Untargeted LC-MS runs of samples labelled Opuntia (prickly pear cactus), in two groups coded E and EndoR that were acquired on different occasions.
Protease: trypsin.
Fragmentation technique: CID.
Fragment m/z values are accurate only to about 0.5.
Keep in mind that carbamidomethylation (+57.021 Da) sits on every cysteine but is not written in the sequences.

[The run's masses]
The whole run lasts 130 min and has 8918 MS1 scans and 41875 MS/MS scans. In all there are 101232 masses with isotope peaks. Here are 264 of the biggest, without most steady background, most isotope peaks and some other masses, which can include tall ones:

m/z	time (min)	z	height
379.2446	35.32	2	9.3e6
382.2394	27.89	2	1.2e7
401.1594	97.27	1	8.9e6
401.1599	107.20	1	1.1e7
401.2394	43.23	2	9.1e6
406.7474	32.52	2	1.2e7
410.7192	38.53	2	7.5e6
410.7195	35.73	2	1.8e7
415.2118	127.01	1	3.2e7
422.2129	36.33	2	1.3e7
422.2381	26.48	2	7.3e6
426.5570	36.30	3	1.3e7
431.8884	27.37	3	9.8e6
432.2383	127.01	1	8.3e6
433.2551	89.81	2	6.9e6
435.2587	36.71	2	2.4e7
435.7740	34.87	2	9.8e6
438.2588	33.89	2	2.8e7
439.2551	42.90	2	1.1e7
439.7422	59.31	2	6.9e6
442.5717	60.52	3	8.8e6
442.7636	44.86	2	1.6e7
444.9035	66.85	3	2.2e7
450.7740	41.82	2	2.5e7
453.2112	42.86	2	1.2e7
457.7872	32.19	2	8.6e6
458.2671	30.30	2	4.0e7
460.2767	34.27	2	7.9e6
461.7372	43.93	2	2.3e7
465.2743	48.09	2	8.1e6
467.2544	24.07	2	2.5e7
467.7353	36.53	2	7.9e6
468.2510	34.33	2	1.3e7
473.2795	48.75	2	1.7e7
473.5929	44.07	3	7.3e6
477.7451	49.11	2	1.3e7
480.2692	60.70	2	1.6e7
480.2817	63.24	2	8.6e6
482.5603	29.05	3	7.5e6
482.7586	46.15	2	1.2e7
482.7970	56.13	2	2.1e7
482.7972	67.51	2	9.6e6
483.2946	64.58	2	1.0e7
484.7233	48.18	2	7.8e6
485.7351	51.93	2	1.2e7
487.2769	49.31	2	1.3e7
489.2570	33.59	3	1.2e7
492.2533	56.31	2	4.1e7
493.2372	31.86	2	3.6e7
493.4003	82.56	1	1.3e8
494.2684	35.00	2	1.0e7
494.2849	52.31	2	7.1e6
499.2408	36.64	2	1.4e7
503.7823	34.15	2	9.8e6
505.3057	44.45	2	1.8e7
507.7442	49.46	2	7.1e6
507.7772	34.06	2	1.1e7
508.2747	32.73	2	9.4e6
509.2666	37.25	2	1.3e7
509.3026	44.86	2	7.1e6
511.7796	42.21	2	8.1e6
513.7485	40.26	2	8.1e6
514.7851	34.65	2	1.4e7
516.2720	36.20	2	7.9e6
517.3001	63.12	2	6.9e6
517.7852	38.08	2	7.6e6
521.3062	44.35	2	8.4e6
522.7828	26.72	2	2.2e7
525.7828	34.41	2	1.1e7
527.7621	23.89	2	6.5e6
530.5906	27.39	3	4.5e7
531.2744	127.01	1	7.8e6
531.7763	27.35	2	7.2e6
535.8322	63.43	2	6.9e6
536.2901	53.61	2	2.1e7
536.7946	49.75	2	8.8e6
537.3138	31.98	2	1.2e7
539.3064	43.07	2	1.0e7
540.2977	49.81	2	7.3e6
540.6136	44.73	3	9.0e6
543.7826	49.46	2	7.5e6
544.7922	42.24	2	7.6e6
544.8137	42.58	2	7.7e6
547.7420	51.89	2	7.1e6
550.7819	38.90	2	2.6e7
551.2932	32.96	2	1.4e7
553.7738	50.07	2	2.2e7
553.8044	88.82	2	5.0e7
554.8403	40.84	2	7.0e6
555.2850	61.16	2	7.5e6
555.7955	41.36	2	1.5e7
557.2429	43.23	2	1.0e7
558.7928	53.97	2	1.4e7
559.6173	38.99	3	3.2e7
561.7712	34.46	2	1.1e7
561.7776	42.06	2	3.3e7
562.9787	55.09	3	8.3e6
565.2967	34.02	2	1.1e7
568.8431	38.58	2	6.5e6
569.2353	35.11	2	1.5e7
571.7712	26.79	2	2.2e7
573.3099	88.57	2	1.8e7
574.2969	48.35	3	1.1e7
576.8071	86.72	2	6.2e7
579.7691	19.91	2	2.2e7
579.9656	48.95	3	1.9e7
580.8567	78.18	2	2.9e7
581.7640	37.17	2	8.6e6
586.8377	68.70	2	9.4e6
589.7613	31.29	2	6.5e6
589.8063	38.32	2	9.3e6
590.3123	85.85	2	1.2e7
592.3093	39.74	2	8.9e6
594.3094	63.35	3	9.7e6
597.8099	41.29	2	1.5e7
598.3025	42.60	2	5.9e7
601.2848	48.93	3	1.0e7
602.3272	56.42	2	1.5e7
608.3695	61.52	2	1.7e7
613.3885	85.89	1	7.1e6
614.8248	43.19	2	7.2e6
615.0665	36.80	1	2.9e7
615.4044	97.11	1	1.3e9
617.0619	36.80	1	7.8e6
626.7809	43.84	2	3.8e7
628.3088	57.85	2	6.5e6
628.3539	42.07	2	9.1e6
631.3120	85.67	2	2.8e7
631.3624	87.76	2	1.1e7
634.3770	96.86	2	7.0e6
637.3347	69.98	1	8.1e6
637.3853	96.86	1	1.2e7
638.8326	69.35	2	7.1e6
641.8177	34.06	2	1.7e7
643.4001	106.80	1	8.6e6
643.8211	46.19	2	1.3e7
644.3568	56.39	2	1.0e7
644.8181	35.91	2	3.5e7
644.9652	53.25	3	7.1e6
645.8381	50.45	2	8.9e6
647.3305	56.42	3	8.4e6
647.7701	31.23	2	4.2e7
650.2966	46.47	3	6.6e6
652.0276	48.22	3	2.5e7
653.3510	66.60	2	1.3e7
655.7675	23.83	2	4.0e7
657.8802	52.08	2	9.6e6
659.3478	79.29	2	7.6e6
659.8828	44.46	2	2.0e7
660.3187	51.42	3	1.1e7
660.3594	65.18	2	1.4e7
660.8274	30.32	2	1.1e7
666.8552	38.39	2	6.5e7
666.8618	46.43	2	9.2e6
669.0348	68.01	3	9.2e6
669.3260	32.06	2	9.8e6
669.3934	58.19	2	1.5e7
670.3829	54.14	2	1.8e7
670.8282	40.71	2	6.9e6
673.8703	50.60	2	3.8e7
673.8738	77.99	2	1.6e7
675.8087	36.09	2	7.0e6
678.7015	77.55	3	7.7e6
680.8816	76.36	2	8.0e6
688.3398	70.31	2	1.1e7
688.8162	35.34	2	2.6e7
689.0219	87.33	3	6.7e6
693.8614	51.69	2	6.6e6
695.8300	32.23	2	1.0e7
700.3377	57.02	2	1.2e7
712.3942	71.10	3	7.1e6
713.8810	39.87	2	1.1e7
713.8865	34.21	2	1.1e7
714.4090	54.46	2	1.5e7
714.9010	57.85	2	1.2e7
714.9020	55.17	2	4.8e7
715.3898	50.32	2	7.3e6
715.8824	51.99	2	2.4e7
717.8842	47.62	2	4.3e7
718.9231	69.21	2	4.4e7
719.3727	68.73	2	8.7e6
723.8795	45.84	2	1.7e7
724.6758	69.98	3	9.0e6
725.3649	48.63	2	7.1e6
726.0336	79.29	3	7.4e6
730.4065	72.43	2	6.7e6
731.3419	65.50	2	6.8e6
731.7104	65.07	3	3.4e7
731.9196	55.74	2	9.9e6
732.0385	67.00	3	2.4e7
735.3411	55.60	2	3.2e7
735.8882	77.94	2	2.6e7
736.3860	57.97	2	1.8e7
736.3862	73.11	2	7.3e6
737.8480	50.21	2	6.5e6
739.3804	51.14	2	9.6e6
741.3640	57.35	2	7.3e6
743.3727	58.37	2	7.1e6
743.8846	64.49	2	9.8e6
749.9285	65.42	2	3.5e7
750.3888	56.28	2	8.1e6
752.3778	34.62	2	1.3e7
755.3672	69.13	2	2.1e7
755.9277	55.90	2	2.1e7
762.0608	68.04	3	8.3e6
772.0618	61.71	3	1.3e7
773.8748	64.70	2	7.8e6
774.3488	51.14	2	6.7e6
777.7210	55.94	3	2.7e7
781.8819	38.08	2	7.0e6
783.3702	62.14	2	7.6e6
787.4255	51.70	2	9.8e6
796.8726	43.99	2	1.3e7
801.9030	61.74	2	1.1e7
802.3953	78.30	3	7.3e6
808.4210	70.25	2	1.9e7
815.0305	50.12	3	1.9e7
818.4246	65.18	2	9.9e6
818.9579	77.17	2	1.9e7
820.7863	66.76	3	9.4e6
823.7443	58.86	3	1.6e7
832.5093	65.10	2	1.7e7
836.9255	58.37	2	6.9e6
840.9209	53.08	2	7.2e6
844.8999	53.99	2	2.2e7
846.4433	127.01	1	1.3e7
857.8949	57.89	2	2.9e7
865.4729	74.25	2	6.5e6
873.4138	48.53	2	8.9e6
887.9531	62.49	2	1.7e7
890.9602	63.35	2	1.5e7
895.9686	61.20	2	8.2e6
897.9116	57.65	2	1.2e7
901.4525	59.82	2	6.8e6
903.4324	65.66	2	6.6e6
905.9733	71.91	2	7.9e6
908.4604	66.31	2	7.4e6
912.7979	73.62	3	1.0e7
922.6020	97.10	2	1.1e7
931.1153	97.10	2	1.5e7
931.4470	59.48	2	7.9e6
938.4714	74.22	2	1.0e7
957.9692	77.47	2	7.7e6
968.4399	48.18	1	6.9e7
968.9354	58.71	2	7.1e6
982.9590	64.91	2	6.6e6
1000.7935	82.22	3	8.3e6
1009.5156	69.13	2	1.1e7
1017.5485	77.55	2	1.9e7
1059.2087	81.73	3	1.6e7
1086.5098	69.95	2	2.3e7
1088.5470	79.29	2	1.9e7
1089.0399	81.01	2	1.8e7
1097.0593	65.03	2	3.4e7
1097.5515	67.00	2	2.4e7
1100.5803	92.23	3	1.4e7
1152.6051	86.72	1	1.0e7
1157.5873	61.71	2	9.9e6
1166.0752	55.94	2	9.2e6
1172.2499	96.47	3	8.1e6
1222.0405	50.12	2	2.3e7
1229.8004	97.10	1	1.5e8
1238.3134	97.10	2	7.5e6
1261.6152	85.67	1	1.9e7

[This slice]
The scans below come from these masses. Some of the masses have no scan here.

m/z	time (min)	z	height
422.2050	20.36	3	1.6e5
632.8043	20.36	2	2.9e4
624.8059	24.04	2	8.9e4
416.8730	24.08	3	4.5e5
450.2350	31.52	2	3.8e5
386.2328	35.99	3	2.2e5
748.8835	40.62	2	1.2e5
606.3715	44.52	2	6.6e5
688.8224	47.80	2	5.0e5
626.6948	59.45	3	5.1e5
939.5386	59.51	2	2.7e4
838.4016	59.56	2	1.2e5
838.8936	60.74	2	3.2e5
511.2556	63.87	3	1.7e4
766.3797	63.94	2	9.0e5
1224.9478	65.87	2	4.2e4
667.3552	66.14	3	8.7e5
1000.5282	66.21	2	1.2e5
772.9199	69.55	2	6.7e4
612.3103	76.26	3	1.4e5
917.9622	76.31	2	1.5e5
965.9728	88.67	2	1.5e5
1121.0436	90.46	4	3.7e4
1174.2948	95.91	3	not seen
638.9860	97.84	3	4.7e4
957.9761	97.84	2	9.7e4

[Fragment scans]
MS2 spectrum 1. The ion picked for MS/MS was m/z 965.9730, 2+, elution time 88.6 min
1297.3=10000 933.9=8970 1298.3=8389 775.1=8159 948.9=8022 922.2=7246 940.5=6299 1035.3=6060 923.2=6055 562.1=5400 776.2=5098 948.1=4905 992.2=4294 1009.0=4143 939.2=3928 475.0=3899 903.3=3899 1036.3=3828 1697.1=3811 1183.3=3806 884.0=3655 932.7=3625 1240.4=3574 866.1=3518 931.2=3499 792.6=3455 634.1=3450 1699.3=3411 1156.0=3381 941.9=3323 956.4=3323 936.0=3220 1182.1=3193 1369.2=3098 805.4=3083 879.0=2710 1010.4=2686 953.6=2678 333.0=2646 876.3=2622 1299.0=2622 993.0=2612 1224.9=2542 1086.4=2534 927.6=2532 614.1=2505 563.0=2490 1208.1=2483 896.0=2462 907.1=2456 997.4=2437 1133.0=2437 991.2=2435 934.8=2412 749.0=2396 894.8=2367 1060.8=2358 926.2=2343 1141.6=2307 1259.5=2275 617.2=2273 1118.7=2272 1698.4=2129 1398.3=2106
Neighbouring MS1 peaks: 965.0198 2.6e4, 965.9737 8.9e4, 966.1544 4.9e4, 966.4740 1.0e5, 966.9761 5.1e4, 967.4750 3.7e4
Annotated peaks: y3 +VSK at 333.0 | y5 +AA at 475.0 | y6 +S at 562.1 | y9 +GGV at 775.1 | y10 +M[Oxidation] at 922.2 | y11 +L at 1035.3 | y13 +DF at 1297.3 | b5 at 634.1 | b6 +D at 749.0 | b7-17 at 879.0 | b8-18 at 991.2 | b8-17 at 992.2 | y6 iso1 at 563.0 | y9 iso1 at 776.2 | b8-17 iso1 at 993.0 | y11 iso1 at 1036.3 | y13 iso1 at 1298.3
Candidates, best first:
1. SNFWVDFLM[Oxidation]GGVSAAVSK - very likely

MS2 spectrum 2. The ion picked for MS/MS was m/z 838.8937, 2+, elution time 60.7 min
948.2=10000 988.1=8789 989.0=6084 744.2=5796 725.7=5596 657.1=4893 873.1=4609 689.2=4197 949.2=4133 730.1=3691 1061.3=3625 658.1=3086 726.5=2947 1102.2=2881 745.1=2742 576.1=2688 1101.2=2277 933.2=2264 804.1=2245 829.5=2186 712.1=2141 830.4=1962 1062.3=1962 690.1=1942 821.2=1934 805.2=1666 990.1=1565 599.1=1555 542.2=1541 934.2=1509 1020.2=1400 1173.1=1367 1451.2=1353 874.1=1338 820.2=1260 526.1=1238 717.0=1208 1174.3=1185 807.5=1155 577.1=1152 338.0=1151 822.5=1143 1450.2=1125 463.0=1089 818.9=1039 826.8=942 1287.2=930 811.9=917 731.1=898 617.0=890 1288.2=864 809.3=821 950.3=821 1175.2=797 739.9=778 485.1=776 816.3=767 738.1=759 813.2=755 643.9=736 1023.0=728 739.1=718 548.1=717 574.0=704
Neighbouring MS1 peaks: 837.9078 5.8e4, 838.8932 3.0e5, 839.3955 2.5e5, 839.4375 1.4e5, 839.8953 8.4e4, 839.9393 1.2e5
Annotated peaks: y2 +YR at 338.0 | y3 +F at 485.1 | y5 +N[Deamidated]G at 657.1 | y6 +S at 744.2 | y7 +E at 873.1 | y8 +D at 988.1 | y9 +I at 1101.2 | y11 +DA at 1287.2 | y11(2+) at 643.9 | y12 +Y at 1450.2 | y12(2+) at 725.7 | b5 at 576.1 | b6 +I at 689.2 | b7 +D at 804.1 | b8 +E at 933.2 | b9 +S at 1020.2 | a5 at 548.1 | y4 or y9-18(2+) at 542.2 | precursor-18(2+) at 829.5 | b5 iso1 at 577.1 | b6 iso1 at 690.1 | y6 iso1 at 745.1 | y7 iso1 at 874.1 | b8 iso1 at 934.2 | y8 iso1 at 989.0 | y11 iso1 at 1288.2
Candidates, best first:
1. ILYDAIDESN[Deamidated]GFYR - near certain

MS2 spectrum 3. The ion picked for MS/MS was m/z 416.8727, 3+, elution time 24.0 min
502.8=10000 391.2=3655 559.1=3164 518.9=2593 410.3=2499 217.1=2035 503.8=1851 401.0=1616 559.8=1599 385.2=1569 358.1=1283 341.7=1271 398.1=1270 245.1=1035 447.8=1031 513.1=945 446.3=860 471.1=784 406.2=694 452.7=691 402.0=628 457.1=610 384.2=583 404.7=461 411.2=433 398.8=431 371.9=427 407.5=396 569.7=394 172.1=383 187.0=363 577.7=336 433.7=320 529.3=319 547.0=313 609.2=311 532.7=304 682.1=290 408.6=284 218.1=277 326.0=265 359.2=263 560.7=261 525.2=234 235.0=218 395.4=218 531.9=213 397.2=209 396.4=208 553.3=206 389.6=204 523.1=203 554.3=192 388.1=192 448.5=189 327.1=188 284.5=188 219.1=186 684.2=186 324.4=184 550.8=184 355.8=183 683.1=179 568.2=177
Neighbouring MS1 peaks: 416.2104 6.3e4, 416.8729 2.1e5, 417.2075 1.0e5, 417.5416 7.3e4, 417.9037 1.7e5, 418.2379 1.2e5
Annotated peaks: y8(2+) at 446.3 | y9(2+) +I at 502.8 | y10(2+) +I at 559.1 | b2 +MI at 245.1 | b3 +I at 358.1 | b6(2+) +AHD at 341.7 | b7(2+) +N at 398.1 | a2 at 217.1 | b3 iso1 at 359.2
Candidates, best first:
1. MIIAHDNSGYK - near certain

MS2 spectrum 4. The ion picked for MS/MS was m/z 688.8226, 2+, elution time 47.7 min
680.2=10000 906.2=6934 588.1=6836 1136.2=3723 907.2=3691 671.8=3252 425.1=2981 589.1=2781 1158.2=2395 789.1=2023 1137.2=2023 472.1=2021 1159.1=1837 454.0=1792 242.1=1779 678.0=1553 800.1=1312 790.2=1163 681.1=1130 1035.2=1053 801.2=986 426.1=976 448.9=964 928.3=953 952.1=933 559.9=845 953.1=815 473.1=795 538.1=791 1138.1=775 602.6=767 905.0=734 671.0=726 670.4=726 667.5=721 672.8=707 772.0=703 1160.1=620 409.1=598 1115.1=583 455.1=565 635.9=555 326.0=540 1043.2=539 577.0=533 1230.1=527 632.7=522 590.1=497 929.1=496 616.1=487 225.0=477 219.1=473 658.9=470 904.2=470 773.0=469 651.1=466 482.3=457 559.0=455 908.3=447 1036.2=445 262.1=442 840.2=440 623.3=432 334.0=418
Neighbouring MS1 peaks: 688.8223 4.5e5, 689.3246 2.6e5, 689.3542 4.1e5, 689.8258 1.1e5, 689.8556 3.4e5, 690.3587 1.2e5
Annotated peaks: y2 +DK at 262.1 | y3 +Y at 425.1 | y4 +Y at 588.1 | y6 +LV at 800.1 | y7 +Q at 928.3 | y8 +D at 1043.2 | y9 +D at 1158.2 | b2 +FA at 219.1 | b3 +D at 334.0 | b4 +D at 448.9 | b5 +Q at 577.0 | b7 +LV at 789.1 | b8 +Y at 952.1 | b9 +Y at 1115.1 | b5-18 at 559.0 | b5-17 at 559.9 | b7-17 at 772.0 | y3 iso1 at 426.1 | y4 iso1 at 589.1 | b7 iso1 at 790.2 | y7 iso1 at 929.1 | y9 iso1 at 1159.1
Candidates, best first:
1. FADDQLVYYDK - near certain

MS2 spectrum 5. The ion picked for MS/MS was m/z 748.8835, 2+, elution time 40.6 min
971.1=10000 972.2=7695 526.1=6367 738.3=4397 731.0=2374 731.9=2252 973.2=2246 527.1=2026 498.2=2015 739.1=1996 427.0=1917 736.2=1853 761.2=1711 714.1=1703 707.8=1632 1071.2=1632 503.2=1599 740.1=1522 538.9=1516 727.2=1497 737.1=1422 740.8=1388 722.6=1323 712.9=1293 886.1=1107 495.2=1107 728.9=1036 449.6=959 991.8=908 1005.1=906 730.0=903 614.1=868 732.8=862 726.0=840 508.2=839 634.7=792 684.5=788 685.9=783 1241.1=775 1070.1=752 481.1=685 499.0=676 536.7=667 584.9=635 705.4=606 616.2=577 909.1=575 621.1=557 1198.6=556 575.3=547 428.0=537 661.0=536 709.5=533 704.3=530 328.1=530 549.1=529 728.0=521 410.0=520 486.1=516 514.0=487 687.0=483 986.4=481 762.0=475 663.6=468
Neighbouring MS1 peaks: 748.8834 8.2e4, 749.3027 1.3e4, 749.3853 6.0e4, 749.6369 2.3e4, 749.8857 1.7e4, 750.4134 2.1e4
Annotated peaks: y7 at 761.2 | y9 +PI at 971.1 | y9(2+) at 486.1 | b6 at 427.0 | b7 +V at 526.1 | b9 +PI at 736.2 | b6-17 at 410.0 | b7-18 at 508.2 | a5 at 328.1 | a7 at 498.2 | b6 iso1 at 428.0 | b7 iso1 at 527.1 | y9 iso1 at 972.2
Candidates, best first:
1. AGVAGAVPIPSDEEGK - likely

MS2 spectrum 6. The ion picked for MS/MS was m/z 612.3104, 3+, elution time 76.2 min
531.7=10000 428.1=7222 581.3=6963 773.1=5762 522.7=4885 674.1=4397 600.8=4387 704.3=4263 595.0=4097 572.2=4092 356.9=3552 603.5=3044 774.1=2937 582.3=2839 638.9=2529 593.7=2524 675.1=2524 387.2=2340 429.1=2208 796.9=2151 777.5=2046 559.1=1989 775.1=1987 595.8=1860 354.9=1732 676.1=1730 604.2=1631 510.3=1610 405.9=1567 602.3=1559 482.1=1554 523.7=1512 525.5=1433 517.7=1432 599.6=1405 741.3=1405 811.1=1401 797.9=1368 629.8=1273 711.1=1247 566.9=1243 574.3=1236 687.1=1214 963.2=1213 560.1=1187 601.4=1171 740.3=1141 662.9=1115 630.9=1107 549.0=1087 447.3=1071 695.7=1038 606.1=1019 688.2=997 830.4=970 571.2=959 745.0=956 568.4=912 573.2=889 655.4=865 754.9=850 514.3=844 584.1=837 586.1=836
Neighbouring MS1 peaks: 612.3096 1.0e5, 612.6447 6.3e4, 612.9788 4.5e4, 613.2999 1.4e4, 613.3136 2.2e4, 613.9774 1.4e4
Annotated peaks: y4 at 428.1 | y5 +M at 559.1 | y6 +D at 674.1 | y7 +V at 773.1 | y9(2+) +FV at 510.3 | y10(2+) +Q at 574.3 | y14(2+) at 796.9 | b8 at 963.2 | b8(2+) at 482.1 | b9(2+) +V at 531.7 | b10(2+) +V at 581.3 | b11(2+) +D at 638.9 | b12(2+) +M at 704.3 | b9-18(2+) at 522.7 | b10-18(2+) at 572.2 | y4 iso1 at 429.1 | y6 iso1 at 675.1 | y7 iso1 at 774.1
Candidates, best first:
1. ELPNAYQFVVDMPGVR - near certain

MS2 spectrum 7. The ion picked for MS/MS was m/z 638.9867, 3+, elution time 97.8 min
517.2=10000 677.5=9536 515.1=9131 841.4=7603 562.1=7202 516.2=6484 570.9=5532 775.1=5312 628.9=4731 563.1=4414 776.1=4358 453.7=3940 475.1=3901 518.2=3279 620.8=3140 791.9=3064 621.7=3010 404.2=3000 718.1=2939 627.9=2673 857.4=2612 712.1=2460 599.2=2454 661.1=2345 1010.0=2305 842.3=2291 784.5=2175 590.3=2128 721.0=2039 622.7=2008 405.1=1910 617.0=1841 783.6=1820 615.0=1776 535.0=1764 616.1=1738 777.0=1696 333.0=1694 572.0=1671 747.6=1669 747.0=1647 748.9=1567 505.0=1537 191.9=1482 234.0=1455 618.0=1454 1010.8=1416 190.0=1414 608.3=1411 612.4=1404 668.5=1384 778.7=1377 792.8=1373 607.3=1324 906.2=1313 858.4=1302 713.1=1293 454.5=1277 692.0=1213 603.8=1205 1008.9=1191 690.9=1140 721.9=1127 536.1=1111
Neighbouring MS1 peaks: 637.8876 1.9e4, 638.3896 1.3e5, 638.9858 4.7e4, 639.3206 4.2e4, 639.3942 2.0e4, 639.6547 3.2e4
Against scan 1, the neutral mass is about 15.99 Da lighter. Recurring here: scan 1's y3, y5, y6 and y9. Shifted by that mass: scan 1's y10 to 906.2.
Annotated peaks: y2 +SK at 234.0 | y3 +V at 333.0 | y4 +A at 404.2 | y5 +A at 475.1 | y6 +S at 562.1 | y7 +V at 661.1 | y8 +G at 718.1 | y9 +G at 775.1 | y10 +M at 906.2 | y10(2+) at 453.7 | y14(2+) at 690.9 | y16(2+) +FW at 857.4 | b4 at 535.0 | b9(2+) at 570.9 | b10(2+) +G at 599.2 | b11(2+) +G at 627.9 | b12(2+) +V at 677.5 | b15(2+) +SAA at 791.9 | b16(2+) +V at 841.4 | b5-17 at 617.0
Candidates, best first:
1. SNFWVDFLMGGVSAAVSK - near certain

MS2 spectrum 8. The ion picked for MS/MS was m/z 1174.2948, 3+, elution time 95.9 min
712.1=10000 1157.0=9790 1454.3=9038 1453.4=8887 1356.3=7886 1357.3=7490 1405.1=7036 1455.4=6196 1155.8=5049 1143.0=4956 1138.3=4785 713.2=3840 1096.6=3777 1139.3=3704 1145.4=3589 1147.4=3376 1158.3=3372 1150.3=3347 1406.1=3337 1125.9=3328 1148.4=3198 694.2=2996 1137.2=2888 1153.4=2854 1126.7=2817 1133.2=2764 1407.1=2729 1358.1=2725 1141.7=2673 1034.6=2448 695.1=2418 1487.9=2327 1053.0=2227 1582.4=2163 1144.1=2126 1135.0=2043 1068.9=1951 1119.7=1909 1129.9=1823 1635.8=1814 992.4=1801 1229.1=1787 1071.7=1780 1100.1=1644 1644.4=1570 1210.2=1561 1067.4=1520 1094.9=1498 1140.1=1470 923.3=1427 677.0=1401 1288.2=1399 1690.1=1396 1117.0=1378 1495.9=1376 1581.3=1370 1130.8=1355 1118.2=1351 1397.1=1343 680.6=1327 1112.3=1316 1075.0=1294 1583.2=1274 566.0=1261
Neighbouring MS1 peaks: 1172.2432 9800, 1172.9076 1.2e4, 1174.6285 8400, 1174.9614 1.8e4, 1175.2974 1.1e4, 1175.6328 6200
Annotated peaks: y12 at 1356.3 | y13 +P at 1453.4 | b6 at 712.1 | b19(2+) at 1034.6 | b21(2+) +PQ at 1147.4 | b27(2+) at 1487.9 | b30(2+) +SIL at 1644.4 | b6-18 at 694.2 | b6 iso1 at 713.2 | y12 iso1 at 1357.3 | y13 iso1 at 1454.3
Candidates, best first:
1. QLQQTLPPSTLASTWSSLQPQQQLALQSILSQ - toss-up

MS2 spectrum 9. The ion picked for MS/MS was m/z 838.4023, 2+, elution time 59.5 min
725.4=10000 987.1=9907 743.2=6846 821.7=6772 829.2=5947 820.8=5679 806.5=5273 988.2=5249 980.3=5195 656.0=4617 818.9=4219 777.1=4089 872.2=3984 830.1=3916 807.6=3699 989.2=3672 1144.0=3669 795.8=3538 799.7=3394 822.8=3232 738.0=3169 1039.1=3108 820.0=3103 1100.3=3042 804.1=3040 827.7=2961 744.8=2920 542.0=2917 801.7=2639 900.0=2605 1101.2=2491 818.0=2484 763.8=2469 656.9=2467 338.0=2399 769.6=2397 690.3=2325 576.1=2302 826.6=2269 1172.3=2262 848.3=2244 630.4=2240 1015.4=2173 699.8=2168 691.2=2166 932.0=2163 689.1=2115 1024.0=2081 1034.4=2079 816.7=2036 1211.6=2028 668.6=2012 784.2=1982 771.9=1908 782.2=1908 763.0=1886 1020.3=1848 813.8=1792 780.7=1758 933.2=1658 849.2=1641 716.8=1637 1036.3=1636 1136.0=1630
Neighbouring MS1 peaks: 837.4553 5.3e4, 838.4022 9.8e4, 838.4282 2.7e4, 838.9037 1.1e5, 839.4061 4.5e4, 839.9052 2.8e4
Relative to scan 2, this peptide measures about 0.98 Da lighter. The peaks in common include that scan's b5, b6, b7, b8, b9, y2 and y12(2+).
Annotated peaks: y2 +YR at 338.0 | y4 +GF at 542.0 | y5 +N at 656.0 | y6 +S at 743.2 | y7 +E at 872.2 | y8 +D at 987.1 | y9 +I at 1100.3 | y12(2+) +YDA at 725.4 | b5 at 576.1 | b6 +I at 689.1 | b7 +D at 804.1 | b8 +E at 933.2 | b9 +S at 1020.3 | precursor-18(2+) at 829.2 | y5 iso1 at 656.9 | y8 iso1 at 988.2 | y9 iso1 at 1101.2
Candidates, best first:
1. ILYDAIDESNGFYR - near certain

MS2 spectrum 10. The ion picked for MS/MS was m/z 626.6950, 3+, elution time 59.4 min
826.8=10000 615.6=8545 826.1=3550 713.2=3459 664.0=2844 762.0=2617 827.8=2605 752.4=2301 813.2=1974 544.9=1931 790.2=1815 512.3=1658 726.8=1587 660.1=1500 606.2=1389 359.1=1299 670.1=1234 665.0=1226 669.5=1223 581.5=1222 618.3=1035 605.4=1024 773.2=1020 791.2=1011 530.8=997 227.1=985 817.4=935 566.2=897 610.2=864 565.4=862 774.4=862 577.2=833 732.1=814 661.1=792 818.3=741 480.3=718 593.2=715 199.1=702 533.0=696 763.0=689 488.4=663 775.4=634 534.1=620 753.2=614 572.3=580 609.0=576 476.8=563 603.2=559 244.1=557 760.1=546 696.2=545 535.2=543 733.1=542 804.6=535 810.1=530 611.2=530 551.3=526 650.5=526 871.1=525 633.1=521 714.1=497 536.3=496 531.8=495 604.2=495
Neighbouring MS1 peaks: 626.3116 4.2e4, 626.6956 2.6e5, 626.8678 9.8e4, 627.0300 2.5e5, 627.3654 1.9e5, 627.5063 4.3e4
Annotated peaks: y8 at 790.2 | y11(2+) +HIL at 577.2 | y12(2+) +G at 606.2 | y13(2+) +Q at 670.1 | y14(2+) +I at 726.8 | y15(2+) +A at 762.0 | y16(2+) +E at 826.8 | b2 +LL at 227.1 | b9(2+) at 488.4 | b10(2+) +L at 544.9 | a2 at 199.1 | y8 iso1 at 791.2
Candidates, best first:
1. LLEAIQGHILGESSVIAK - near certain

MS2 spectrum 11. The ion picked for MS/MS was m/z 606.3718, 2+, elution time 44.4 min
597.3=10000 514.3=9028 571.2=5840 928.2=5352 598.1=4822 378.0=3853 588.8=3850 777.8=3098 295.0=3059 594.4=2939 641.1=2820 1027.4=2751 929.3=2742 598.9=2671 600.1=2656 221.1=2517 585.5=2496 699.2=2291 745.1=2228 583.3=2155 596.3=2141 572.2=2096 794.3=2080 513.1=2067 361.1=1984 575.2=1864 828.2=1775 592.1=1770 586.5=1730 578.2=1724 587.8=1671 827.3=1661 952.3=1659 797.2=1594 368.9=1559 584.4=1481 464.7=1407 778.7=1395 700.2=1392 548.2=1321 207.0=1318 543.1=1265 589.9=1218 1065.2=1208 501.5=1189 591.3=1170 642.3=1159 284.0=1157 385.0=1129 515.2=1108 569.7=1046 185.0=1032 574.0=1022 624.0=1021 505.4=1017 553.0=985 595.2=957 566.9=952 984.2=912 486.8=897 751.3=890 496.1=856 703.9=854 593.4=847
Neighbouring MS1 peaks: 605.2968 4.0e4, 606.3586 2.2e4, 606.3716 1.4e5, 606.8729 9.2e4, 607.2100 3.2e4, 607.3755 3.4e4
Annotated peaks: y3 +TLK at 361.1 | y5 +PL at 571.2 | y6 +Q at 699.2 | y7 +Q at 827.3 | y8 +T at 928.2 | y8(2+) at 464.7 | y9 +V at 1027.4 | y9(2+) at 514.3 | b2 +AL at 185.0 | b3 +V at 284.0 | b4 +T at 385.0 | b5 +Q at 513.1 | b6 +Q at 641.1 | b9 +PLT at 952.3 | precursor-18(2+) at 597.3 | y5 iso1 at 572.2 | y8 iso1 at 929.3
Candidates, best first:
1. ALVTQQPLTLK - near certain

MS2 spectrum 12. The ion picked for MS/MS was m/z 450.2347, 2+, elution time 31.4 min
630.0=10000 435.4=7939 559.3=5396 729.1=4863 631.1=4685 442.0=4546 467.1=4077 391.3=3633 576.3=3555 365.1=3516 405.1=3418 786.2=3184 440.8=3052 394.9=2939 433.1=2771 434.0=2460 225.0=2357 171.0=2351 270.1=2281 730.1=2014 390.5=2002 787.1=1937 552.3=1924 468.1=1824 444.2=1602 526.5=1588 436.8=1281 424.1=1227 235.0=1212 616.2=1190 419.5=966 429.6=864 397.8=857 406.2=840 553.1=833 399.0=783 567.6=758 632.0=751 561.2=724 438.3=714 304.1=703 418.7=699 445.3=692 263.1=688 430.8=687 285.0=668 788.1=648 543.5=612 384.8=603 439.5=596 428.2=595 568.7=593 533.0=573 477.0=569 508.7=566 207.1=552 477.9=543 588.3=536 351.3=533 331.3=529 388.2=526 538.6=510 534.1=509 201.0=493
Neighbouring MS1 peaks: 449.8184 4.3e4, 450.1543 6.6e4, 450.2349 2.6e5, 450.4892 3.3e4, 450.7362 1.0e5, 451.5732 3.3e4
Annotated peaks: y2 +ER at 304.1 | y3 +Y at 467.1 | y4 +Y at 630.0 | y5 +V at 729.1 | y5(2+) at 365.1 | y6 +G at 786.2 | b2 +IG at 171.0 | b3 +V at 270.1 | b4 +Y at 433.1 | precursor-18(2+) at 440.8 | y4 iso1 at 631.1 | y5 iso1 at 730.1 | y6 iso1 at 787.1
Candidates, best first:
1. IGVYYER - very likely

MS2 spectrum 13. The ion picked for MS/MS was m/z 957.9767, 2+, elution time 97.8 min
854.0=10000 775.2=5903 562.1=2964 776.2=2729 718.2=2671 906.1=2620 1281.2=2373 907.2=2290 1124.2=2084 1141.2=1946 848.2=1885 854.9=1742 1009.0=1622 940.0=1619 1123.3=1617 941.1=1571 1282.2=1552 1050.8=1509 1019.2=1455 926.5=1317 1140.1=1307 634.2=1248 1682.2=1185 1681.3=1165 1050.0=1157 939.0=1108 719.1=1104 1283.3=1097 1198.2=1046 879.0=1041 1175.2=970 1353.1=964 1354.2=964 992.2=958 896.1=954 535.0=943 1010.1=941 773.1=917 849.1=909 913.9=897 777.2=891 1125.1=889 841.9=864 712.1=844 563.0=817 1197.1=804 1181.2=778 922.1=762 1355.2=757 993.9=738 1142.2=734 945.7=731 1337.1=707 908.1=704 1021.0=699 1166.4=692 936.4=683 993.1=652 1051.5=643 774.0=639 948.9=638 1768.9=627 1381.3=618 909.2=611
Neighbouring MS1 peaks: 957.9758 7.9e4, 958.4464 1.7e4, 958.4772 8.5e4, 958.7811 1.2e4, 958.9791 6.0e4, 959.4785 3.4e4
The same neutral mass as scan 7, at another charge and at about the same time. The peaks in common include that scan's b4, y6, y8, y9 and y10.
Annotated peaks: y6 at 562.1 | y8 +GV at 718.2 | y9 +G at 775.2 | y10 +M at 906.1 | y11 +L at 1019.2 | y12 +F at 1166.4 | y13 +D at 1281.2 | b4 at 535.0 | b5 +V at 634.2 | b7 +DF at 896.1 | b8 +L at 1009.0 | b9 +M at 1140.1 | b10 +G at 1197.1 | b16 at 1681.3 | b7-17 at 879.0 | b8-17 at 992.2 | b9-17 at 1123.3 | precursor-18(2+) at 948.9 | y6 iso1 at 563.0 | y8 iso1 at 719.1 | y9 iso1 at 776.2 | b8-17 iso1 at 993.1 | b8 iso1 at 1010.1 | y13 iso1 at 1282.2 | b16 iso1 at 1682.2
Candidates, best first:
1. SNFWVDFLMGGVSAAVSK - near certain

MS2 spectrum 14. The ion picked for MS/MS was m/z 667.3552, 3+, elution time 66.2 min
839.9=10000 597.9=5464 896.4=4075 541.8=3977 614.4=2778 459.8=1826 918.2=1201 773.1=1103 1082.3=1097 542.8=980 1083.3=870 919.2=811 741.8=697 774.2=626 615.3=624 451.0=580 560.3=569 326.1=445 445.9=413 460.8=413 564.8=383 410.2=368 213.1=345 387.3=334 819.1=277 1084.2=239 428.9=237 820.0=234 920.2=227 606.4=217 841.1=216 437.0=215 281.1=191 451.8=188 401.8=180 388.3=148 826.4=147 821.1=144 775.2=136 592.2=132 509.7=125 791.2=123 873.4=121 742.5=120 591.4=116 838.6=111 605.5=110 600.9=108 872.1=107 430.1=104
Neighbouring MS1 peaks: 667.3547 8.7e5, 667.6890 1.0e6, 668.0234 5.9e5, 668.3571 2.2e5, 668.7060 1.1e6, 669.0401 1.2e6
Annotated peaks: y7 at 773.1 | y7(2+) at 387.3 | y10 +PLV at 1082.3 | b7 at 819.1 | b7(2+) at 410.2 | b8 +V at 918.2 | b10(2+) +PL at 564.8 | b11(2+) +V at 614.4 | y10(2+) or b5 at 541.8 | y7 iso1 at 774.2 | b8 iso1 at 919.2 | y10 iso1 at 1083.3
Candidates, best first:
1. GHSLFNYVPLVPSEEIAK - very likely

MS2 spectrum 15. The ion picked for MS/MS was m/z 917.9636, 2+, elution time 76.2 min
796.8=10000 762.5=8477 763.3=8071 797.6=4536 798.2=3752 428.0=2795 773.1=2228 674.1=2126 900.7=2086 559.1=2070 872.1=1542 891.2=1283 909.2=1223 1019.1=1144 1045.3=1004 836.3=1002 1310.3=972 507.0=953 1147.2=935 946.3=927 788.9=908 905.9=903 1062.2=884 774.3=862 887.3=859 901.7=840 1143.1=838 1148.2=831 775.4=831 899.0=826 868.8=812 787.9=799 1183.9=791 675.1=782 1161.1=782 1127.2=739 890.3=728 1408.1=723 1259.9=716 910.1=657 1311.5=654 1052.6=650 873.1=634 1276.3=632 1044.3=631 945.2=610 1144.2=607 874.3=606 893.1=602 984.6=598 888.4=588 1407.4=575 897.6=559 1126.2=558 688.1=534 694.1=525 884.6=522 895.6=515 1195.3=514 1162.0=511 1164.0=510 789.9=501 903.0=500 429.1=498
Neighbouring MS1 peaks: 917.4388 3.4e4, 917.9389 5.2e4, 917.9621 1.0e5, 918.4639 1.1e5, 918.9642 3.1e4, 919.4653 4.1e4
The same neutral mass as scan 6, in a different charge state and at about the same time. The peaks in common include scan 6's y4, y5, y6, y7 and y14(2+).
Annotated peaks: y4 at 428.0 | y5 +M at 559.1 | y6 +D at 674.1 | y7 +V at 773.1 | y8 +V at 872.1 | y9 +F at 1019.1 | y10 +Q at 1147.2 | y11 +Y at 1310.3 | y14(2+) +PNA at 796.8 | b6 at 688.1 | b9 +QFV at 1062.2 | b11 +VD at 1276.3 | b12 +M at 1407.4 | b5-18 at 507.0 | b7-18 at 798.2 | b8-18 at 945.2 | b9-18 at 1044.3 | b9-17 at 1045.3 | y4 iso1 at 429.1 | y6 iso1 at 675.1 | y7 iso1 at 774.3 | y8 iso1 at 873.1 | y10 iso1 at 1148.2 | y11 iso1 at 1311.5
Candidates, best first:
1. ELPNAYQFVVDMPGVR - near certain

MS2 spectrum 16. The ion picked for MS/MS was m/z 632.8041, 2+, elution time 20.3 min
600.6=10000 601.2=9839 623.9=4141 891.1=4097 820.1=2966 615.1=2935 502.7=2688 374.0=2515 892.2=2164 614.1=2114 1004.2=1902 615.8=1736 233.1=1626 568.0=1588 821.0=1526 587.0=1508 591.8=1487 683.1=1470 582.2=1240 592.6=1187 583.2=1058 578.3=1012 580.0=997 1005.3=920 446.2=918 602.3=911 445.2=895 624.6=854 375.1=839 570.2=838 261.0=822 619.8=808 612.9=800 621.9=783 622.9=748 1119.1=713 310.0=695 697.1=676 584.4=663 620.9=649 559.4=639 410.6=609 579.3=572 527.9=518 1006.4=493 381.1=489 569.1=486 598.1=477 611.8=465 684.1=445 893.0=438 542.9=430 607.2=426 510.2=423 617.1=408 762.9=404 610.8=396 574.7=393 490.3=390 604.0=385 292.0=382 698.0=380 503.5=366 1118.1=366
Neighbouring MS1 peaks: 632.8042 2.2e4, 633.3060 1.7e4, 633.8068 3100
Relative to scan 3, the neutral mass is about 16.00 Da heavier. The peaks in common include that scan's y8(2+) and y9(2+). Shifted by that mass: scan 3's b2 to 261.0, b3 to 374.0.
Annotated peaks: y2 +YK at 310.0 | y5 +NSG at 568.0 | y6 +D at 683.1 | y7 +H at 820.1 | y7(2+) at 410.6 | y8 +A at 891.1 | y8(2+) at 446.2 | y9 +I at 1004.2 | y9(2+) at 502.7 | b2 +M[Oxidation]I at 261.0 | b3 +I at 374.0 | b4 +A at 445.2 | b5 +H at 582.2 | b6 +D at 697.1 | b10 at 1118.1 | a2 at 233.1 | precursor-18(2+) at 623.9 | b3 iso1 at 375.1 | y5 iso1 at 569.1 | y6 iso1 at 684.1 | b6 iso1 at 698.0 | y7 iso1 at 821.0 | y8 iso1 at 892.2 | y9 iso1 at 1005.3
Candidates, best first:
1. M[Oxidation]IIAHDNSGYK - near certain

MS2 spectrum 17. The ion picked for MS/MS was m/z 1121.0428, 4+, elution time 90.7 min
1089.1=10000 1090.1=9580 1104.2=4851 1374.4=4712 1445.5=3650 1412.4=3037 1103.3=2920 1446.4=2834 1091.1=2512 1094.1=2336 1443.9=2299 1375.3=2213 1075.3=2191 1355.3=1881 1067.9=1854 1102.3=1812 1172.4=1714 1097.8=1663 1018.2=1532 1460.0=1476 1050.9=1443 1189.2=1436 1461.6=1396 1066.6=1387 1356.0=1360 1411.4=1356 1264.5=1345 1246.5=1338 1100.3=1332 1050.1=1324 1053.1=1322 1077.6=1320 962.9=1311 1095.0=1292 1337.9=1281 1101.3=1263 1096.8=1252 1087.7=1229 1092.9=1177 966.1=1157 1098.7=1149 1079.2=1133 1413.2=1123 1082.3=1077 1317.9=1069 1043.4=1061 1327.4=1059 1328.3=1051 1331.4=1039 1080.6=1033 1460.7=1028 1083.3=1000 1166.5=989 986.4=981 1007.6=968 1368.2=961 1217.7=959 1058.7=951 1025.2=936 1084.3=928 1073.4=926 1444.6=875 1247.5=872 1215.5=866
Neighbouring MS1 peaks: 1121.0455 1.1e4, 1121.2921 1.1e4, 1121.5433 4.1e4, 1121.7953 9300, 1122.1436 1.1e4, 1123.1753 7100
Annotated peaks: b25(2+) at 1411.4 | b30(3+) at 1089.1 | b37(3+) at 1374.4 | b38(3+) +N at 1412.4 | b39(3+) +V at 1445.5
Candidates, best first:
1. NFGVTEFVNPNDHDKPIQQVIVDLTDGGVDYSFECIGNVK as its M+1 isotope - toss-up

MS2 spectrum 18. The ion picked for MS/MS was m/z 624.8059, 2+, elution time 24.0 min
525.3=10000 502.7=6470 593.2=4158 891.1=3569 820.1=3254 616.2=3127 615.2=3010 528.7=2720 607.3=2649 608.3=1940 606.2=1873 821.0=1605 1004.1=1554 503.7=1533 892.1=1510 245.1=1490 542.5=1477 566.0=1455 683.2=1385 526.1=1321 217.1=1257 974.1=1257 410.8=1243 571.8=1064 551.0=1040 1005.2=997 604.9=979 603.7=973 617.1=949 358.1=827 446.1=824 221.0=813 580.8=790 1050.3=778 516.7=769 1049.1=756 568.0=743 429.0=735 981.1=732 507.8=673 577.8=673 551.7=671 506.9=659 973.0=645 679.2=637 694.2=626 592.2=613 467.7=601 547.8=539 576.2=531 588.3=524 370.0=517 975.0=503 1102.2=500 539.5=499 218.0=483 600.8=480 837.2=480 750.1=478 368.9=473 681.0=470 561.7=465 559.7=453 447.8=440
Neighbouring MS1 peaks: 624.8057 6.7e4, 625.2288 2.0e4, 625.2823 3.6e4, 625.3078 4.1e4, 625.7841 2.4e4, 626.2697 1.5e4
Same neutral mass as scan 3, in a different charge state and at about the same time. The peaks in common include that scan's b2, b3, y8(2+) and y9(2+).
Annotated peaks: y5 at 568.0 | y6 +D at 683.2 | y7 +H at 820.1 | y8 +A at 891.1 | y8(2+) at 446.1 | y9 +I at 1004.1 | y9(2+) at 502.7 | b2 +MI at 245.1 | b3 +I at 358.1 | b4 +A at 429.0 | b5 +H at 566.0 | b6 +D at 681.0 | b10 at 1102.2 | y5-17 at 551.0 | a2 at 217.1 | y7(2+) or b4-18 at 410.8 | y7 iso1 at 821.0 | y8 iso1 at 892.1 | y9 iso1 at 1005.2
Candidates, best first:
1. MIIAHDNSGYK - near certain

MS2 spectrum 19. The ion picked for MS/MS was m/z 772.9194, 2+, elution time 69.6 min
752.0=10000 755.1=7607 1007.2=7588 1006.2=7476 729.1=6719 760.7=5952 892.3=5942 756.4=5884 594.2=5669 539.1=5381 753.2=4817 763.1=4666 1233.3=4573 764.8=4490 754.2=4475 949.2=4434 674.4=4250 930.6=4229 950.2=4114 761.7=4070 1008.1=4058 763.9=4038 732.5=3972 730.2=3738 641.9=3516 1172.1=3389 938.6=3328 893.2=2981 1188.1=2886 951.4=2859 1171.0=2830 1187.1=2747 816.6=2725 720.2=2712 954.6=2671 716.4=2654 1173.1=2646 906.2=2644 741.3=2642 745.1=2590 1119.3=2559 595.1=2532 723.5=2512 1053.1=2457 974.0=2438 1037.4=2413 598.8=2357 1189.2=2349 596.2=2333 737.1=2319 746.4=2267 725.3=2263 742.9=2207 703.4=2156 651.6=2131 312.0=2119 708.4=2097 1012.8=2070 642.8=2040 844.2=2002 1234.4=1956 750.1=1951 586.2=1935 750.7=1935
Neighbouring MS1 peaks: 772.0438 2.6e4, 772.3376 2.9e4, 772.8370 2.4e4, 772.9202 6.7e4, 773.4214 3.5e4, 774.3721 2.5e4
Annotated peaks: y7 at 729.1 | y8 +Y at 892.3 | y9 +G at 949.2 | y10 +G at 1006.2 | y11 +L at 1119.3 | y12 +N at 1233.3 | b3 +DPV at 312.0 | b5 +NL at 539.1 | y7 iso1 at 730.2 | y8 iso1 at 893.2 | y12 iso1 at 1234.4
Candidates, best first:
1. DPVNLGGYGVELALK - very likely

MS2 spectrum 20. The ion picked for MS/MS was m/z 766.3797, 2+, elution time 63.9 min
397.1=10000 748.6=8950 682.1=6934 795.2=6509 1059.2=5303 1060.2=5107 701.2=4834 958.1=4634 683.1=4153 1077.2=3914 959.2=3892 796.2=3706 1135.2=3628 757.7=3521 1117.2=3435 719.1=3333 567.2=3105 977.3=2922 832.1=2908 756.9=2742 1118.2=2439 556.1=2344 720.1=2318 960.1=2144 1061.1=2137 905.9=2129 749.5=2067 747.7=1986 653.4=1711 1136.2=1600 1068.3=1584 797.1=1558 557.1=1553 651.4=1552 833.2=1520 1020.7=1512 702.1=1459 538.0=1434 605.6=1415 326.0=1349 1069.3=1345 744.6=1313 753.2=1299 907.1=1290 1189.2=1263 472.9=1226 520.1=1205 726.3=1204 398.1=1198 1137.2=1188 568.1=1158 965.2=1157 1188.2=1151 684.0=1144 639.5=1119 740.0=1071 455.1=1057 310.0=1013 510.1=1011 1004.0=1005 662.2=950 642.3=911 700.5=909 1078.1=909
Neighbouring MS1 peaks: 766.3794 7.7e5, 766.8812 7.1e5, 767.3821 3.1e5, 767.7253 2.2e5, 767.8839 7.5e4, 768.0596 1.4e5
Annotated peaks: y2 +YK at 310.0 | y3 +S at 397.1 | y4 +I at 510.1 | y5 +G at 567.2 | y6 +D at 682.1 | y7 +I at 795.2 | y8 +Y at 958.1 | y9 +T at 1059.2 | y10 +E at 1188.2 | b4 at 472.9 | b8 at 965.2 | b10 +GI at 1135.2 | b3-18 at 326.0 | b5-18 at 556.1 | b6-18 at 719.1 | b10-18 at 1117.2 | y3 iso1 at 398.1 | y5 iso1 at 568.1 | y7 iso1 at 796.2 | b10-18 iso1 at 1118.2 | b10 iso1 at 1136.2
Candidates, best first:
1. ETLETYIDGISYK - near certain

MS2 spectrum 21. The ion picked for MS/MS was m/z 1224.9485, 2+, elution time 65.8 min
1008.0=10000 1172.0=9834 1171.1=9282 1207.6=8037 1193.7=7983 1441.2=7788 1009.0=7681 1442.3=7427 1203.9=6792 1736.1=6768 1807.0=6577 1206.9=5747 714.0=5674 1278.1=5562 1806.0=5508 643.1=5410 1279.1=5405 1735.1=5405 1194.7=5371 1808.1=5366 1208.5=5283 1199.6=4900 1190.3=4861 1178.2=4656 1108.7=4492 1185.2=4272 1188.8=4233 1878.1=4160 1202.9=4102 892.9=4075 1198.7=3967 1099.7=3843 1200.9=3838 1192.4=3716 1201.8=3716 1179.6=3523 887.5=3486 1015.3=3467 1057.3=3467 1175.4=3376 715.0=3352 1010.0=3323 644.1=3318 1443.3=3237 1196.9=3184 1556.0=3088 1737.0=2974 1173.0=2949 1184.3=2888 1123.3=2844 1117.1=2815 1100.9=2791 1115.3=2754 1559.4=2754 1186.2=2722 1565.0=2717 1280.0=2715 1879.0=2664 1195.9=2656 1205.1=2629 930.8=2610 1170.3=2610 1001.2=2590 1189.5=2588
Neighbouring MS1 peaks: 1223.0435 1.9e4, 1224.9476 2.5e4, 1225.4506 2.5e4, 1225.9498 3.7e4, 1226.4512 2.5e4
Annotated peaks: y9 at 892.9 | y10 +D at 1008.0 | y11 +Y at 1171.1 | y16 at 1735.1 | b6 at 643.1 | b7 +A at 714.0 | b11 at 1115.3 | b12 +Y at 1278.1 | b13 +Y at 1441.2 | b7 iso1 at 715.0 | y10 iso1 at 1009.0 | b12 iso1 at 1279.1 | b13 iso1 at 1442.3 | y16 iso1 at 1736.1
Candidates, best first:
1. VEDDLAAGNDDYYDGDDGGDDGW - very likely

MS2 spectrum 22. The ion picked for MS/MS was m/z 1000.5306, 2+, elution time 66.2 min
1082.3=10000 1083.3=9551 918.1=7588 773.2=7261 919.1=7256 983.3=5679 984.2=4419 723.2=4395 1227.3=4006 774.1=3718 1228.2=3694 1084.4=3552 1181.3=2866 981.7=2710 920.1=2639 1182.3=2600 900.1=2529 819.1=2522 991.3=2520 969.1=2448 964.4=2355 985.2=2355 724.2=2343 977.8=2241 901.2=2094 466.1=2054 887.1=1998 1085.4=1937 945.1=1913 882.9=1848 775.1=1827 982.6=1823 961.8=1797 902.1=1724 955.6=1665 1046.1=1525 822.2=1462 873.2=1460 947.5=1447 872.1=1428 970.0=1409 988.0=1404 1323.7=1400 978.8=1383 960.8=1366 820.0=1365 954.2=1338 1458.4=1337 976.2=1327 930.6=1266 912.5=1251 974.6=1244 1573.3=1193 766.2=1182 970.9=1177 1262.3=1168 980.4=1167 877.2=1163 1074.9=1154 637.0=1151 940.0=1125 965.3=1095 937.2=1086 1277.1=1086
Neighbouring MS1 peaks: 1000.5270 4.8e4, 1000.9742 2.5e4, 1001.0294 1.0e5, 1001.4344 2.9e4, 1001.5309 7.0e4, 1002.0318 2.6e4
The same neutral mass as scan 14, in a different charge state and at about the same time. Recurring here: that scan's b7, b8, y7 and y10.
Annotated peaks: y7 at 773.2 | y8 +V at 872.1 | y10 +PL at 1082.3 | y11 +V at 1181.3 | y13 +NY at 1458.4 | b7 at 819.1 | b8 +V at 918.1 | b11 +PLV at 1227.3 | b8-18 at 900.1 | precursor-18(2+) at 991.3 | y7 iso1 at 774.1 | b7 iso1 at 820.0 | y11 iso1 at 1182.3 | b11 iso1 at 1228.2
Candidates, best first:
1. GHSLFNYVPLVPSEEIAK - very likely

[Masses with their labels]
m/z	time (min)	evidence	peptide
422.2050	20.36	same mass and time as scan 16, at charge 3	M[Oxidation]IIAHDNSGYK
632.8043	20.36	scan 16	M[Oxidation]IIAHDNSGYK
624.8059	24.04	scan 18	MIIAHDNSGYK
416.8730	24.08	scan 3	MIIAHDNSGYK
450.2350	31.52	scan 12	IGVYYER
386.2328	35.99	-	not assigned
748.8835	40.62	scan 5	AGVAGAVPIPSDEEGK (uncertain)
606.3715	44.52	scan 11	ALVTQQPLTLK
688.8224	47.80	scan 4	FADDQLVYYDK
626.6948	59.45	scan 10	LLEAIQGHILGESSVIAK
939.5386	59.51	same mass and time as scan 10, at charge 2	LLEAIQGHILGESSVIAK
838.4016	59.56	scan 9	ILYDAIDESNGFYR
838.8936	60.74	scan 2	ILYDAIDESN[Deamidated]GFYR
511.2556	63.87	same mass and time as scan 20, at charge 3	ETLETYIDGISYK
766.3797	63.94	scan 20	ETLETYIDGISYK
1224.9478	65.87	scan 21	VEDDLAAGNDDYYDGDDGGDDGW
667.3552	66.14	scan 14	GHSLFNYVPLVPSEEIAK
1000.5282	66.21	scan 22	GHSLFNYVPLVPSEEIAK
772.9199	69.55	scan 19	DPVNLGGYGVELALK
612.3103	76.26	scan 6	ELPNAYQFVVDMPGVR
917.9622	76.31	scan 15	ELPNAYQFVVDMPGVR
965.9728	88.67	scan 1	SNFWVDFLM[Oxidation]GGVSAAVSK
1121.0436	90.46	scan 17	NFGVTEFVNPNDHDKPIQQVIVDLTDGGVDYSFECIGNVK as its M+1 isotope (only a guess)
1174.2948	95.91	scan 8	QLQQTLPPSTLASTWSSLQPQQQLALQSILSQ (uncertain)
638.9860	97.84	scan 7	SNFWVDFLMGGVSAAVSK
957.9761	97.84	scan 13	SNFWVDFLMGGVSAAVSK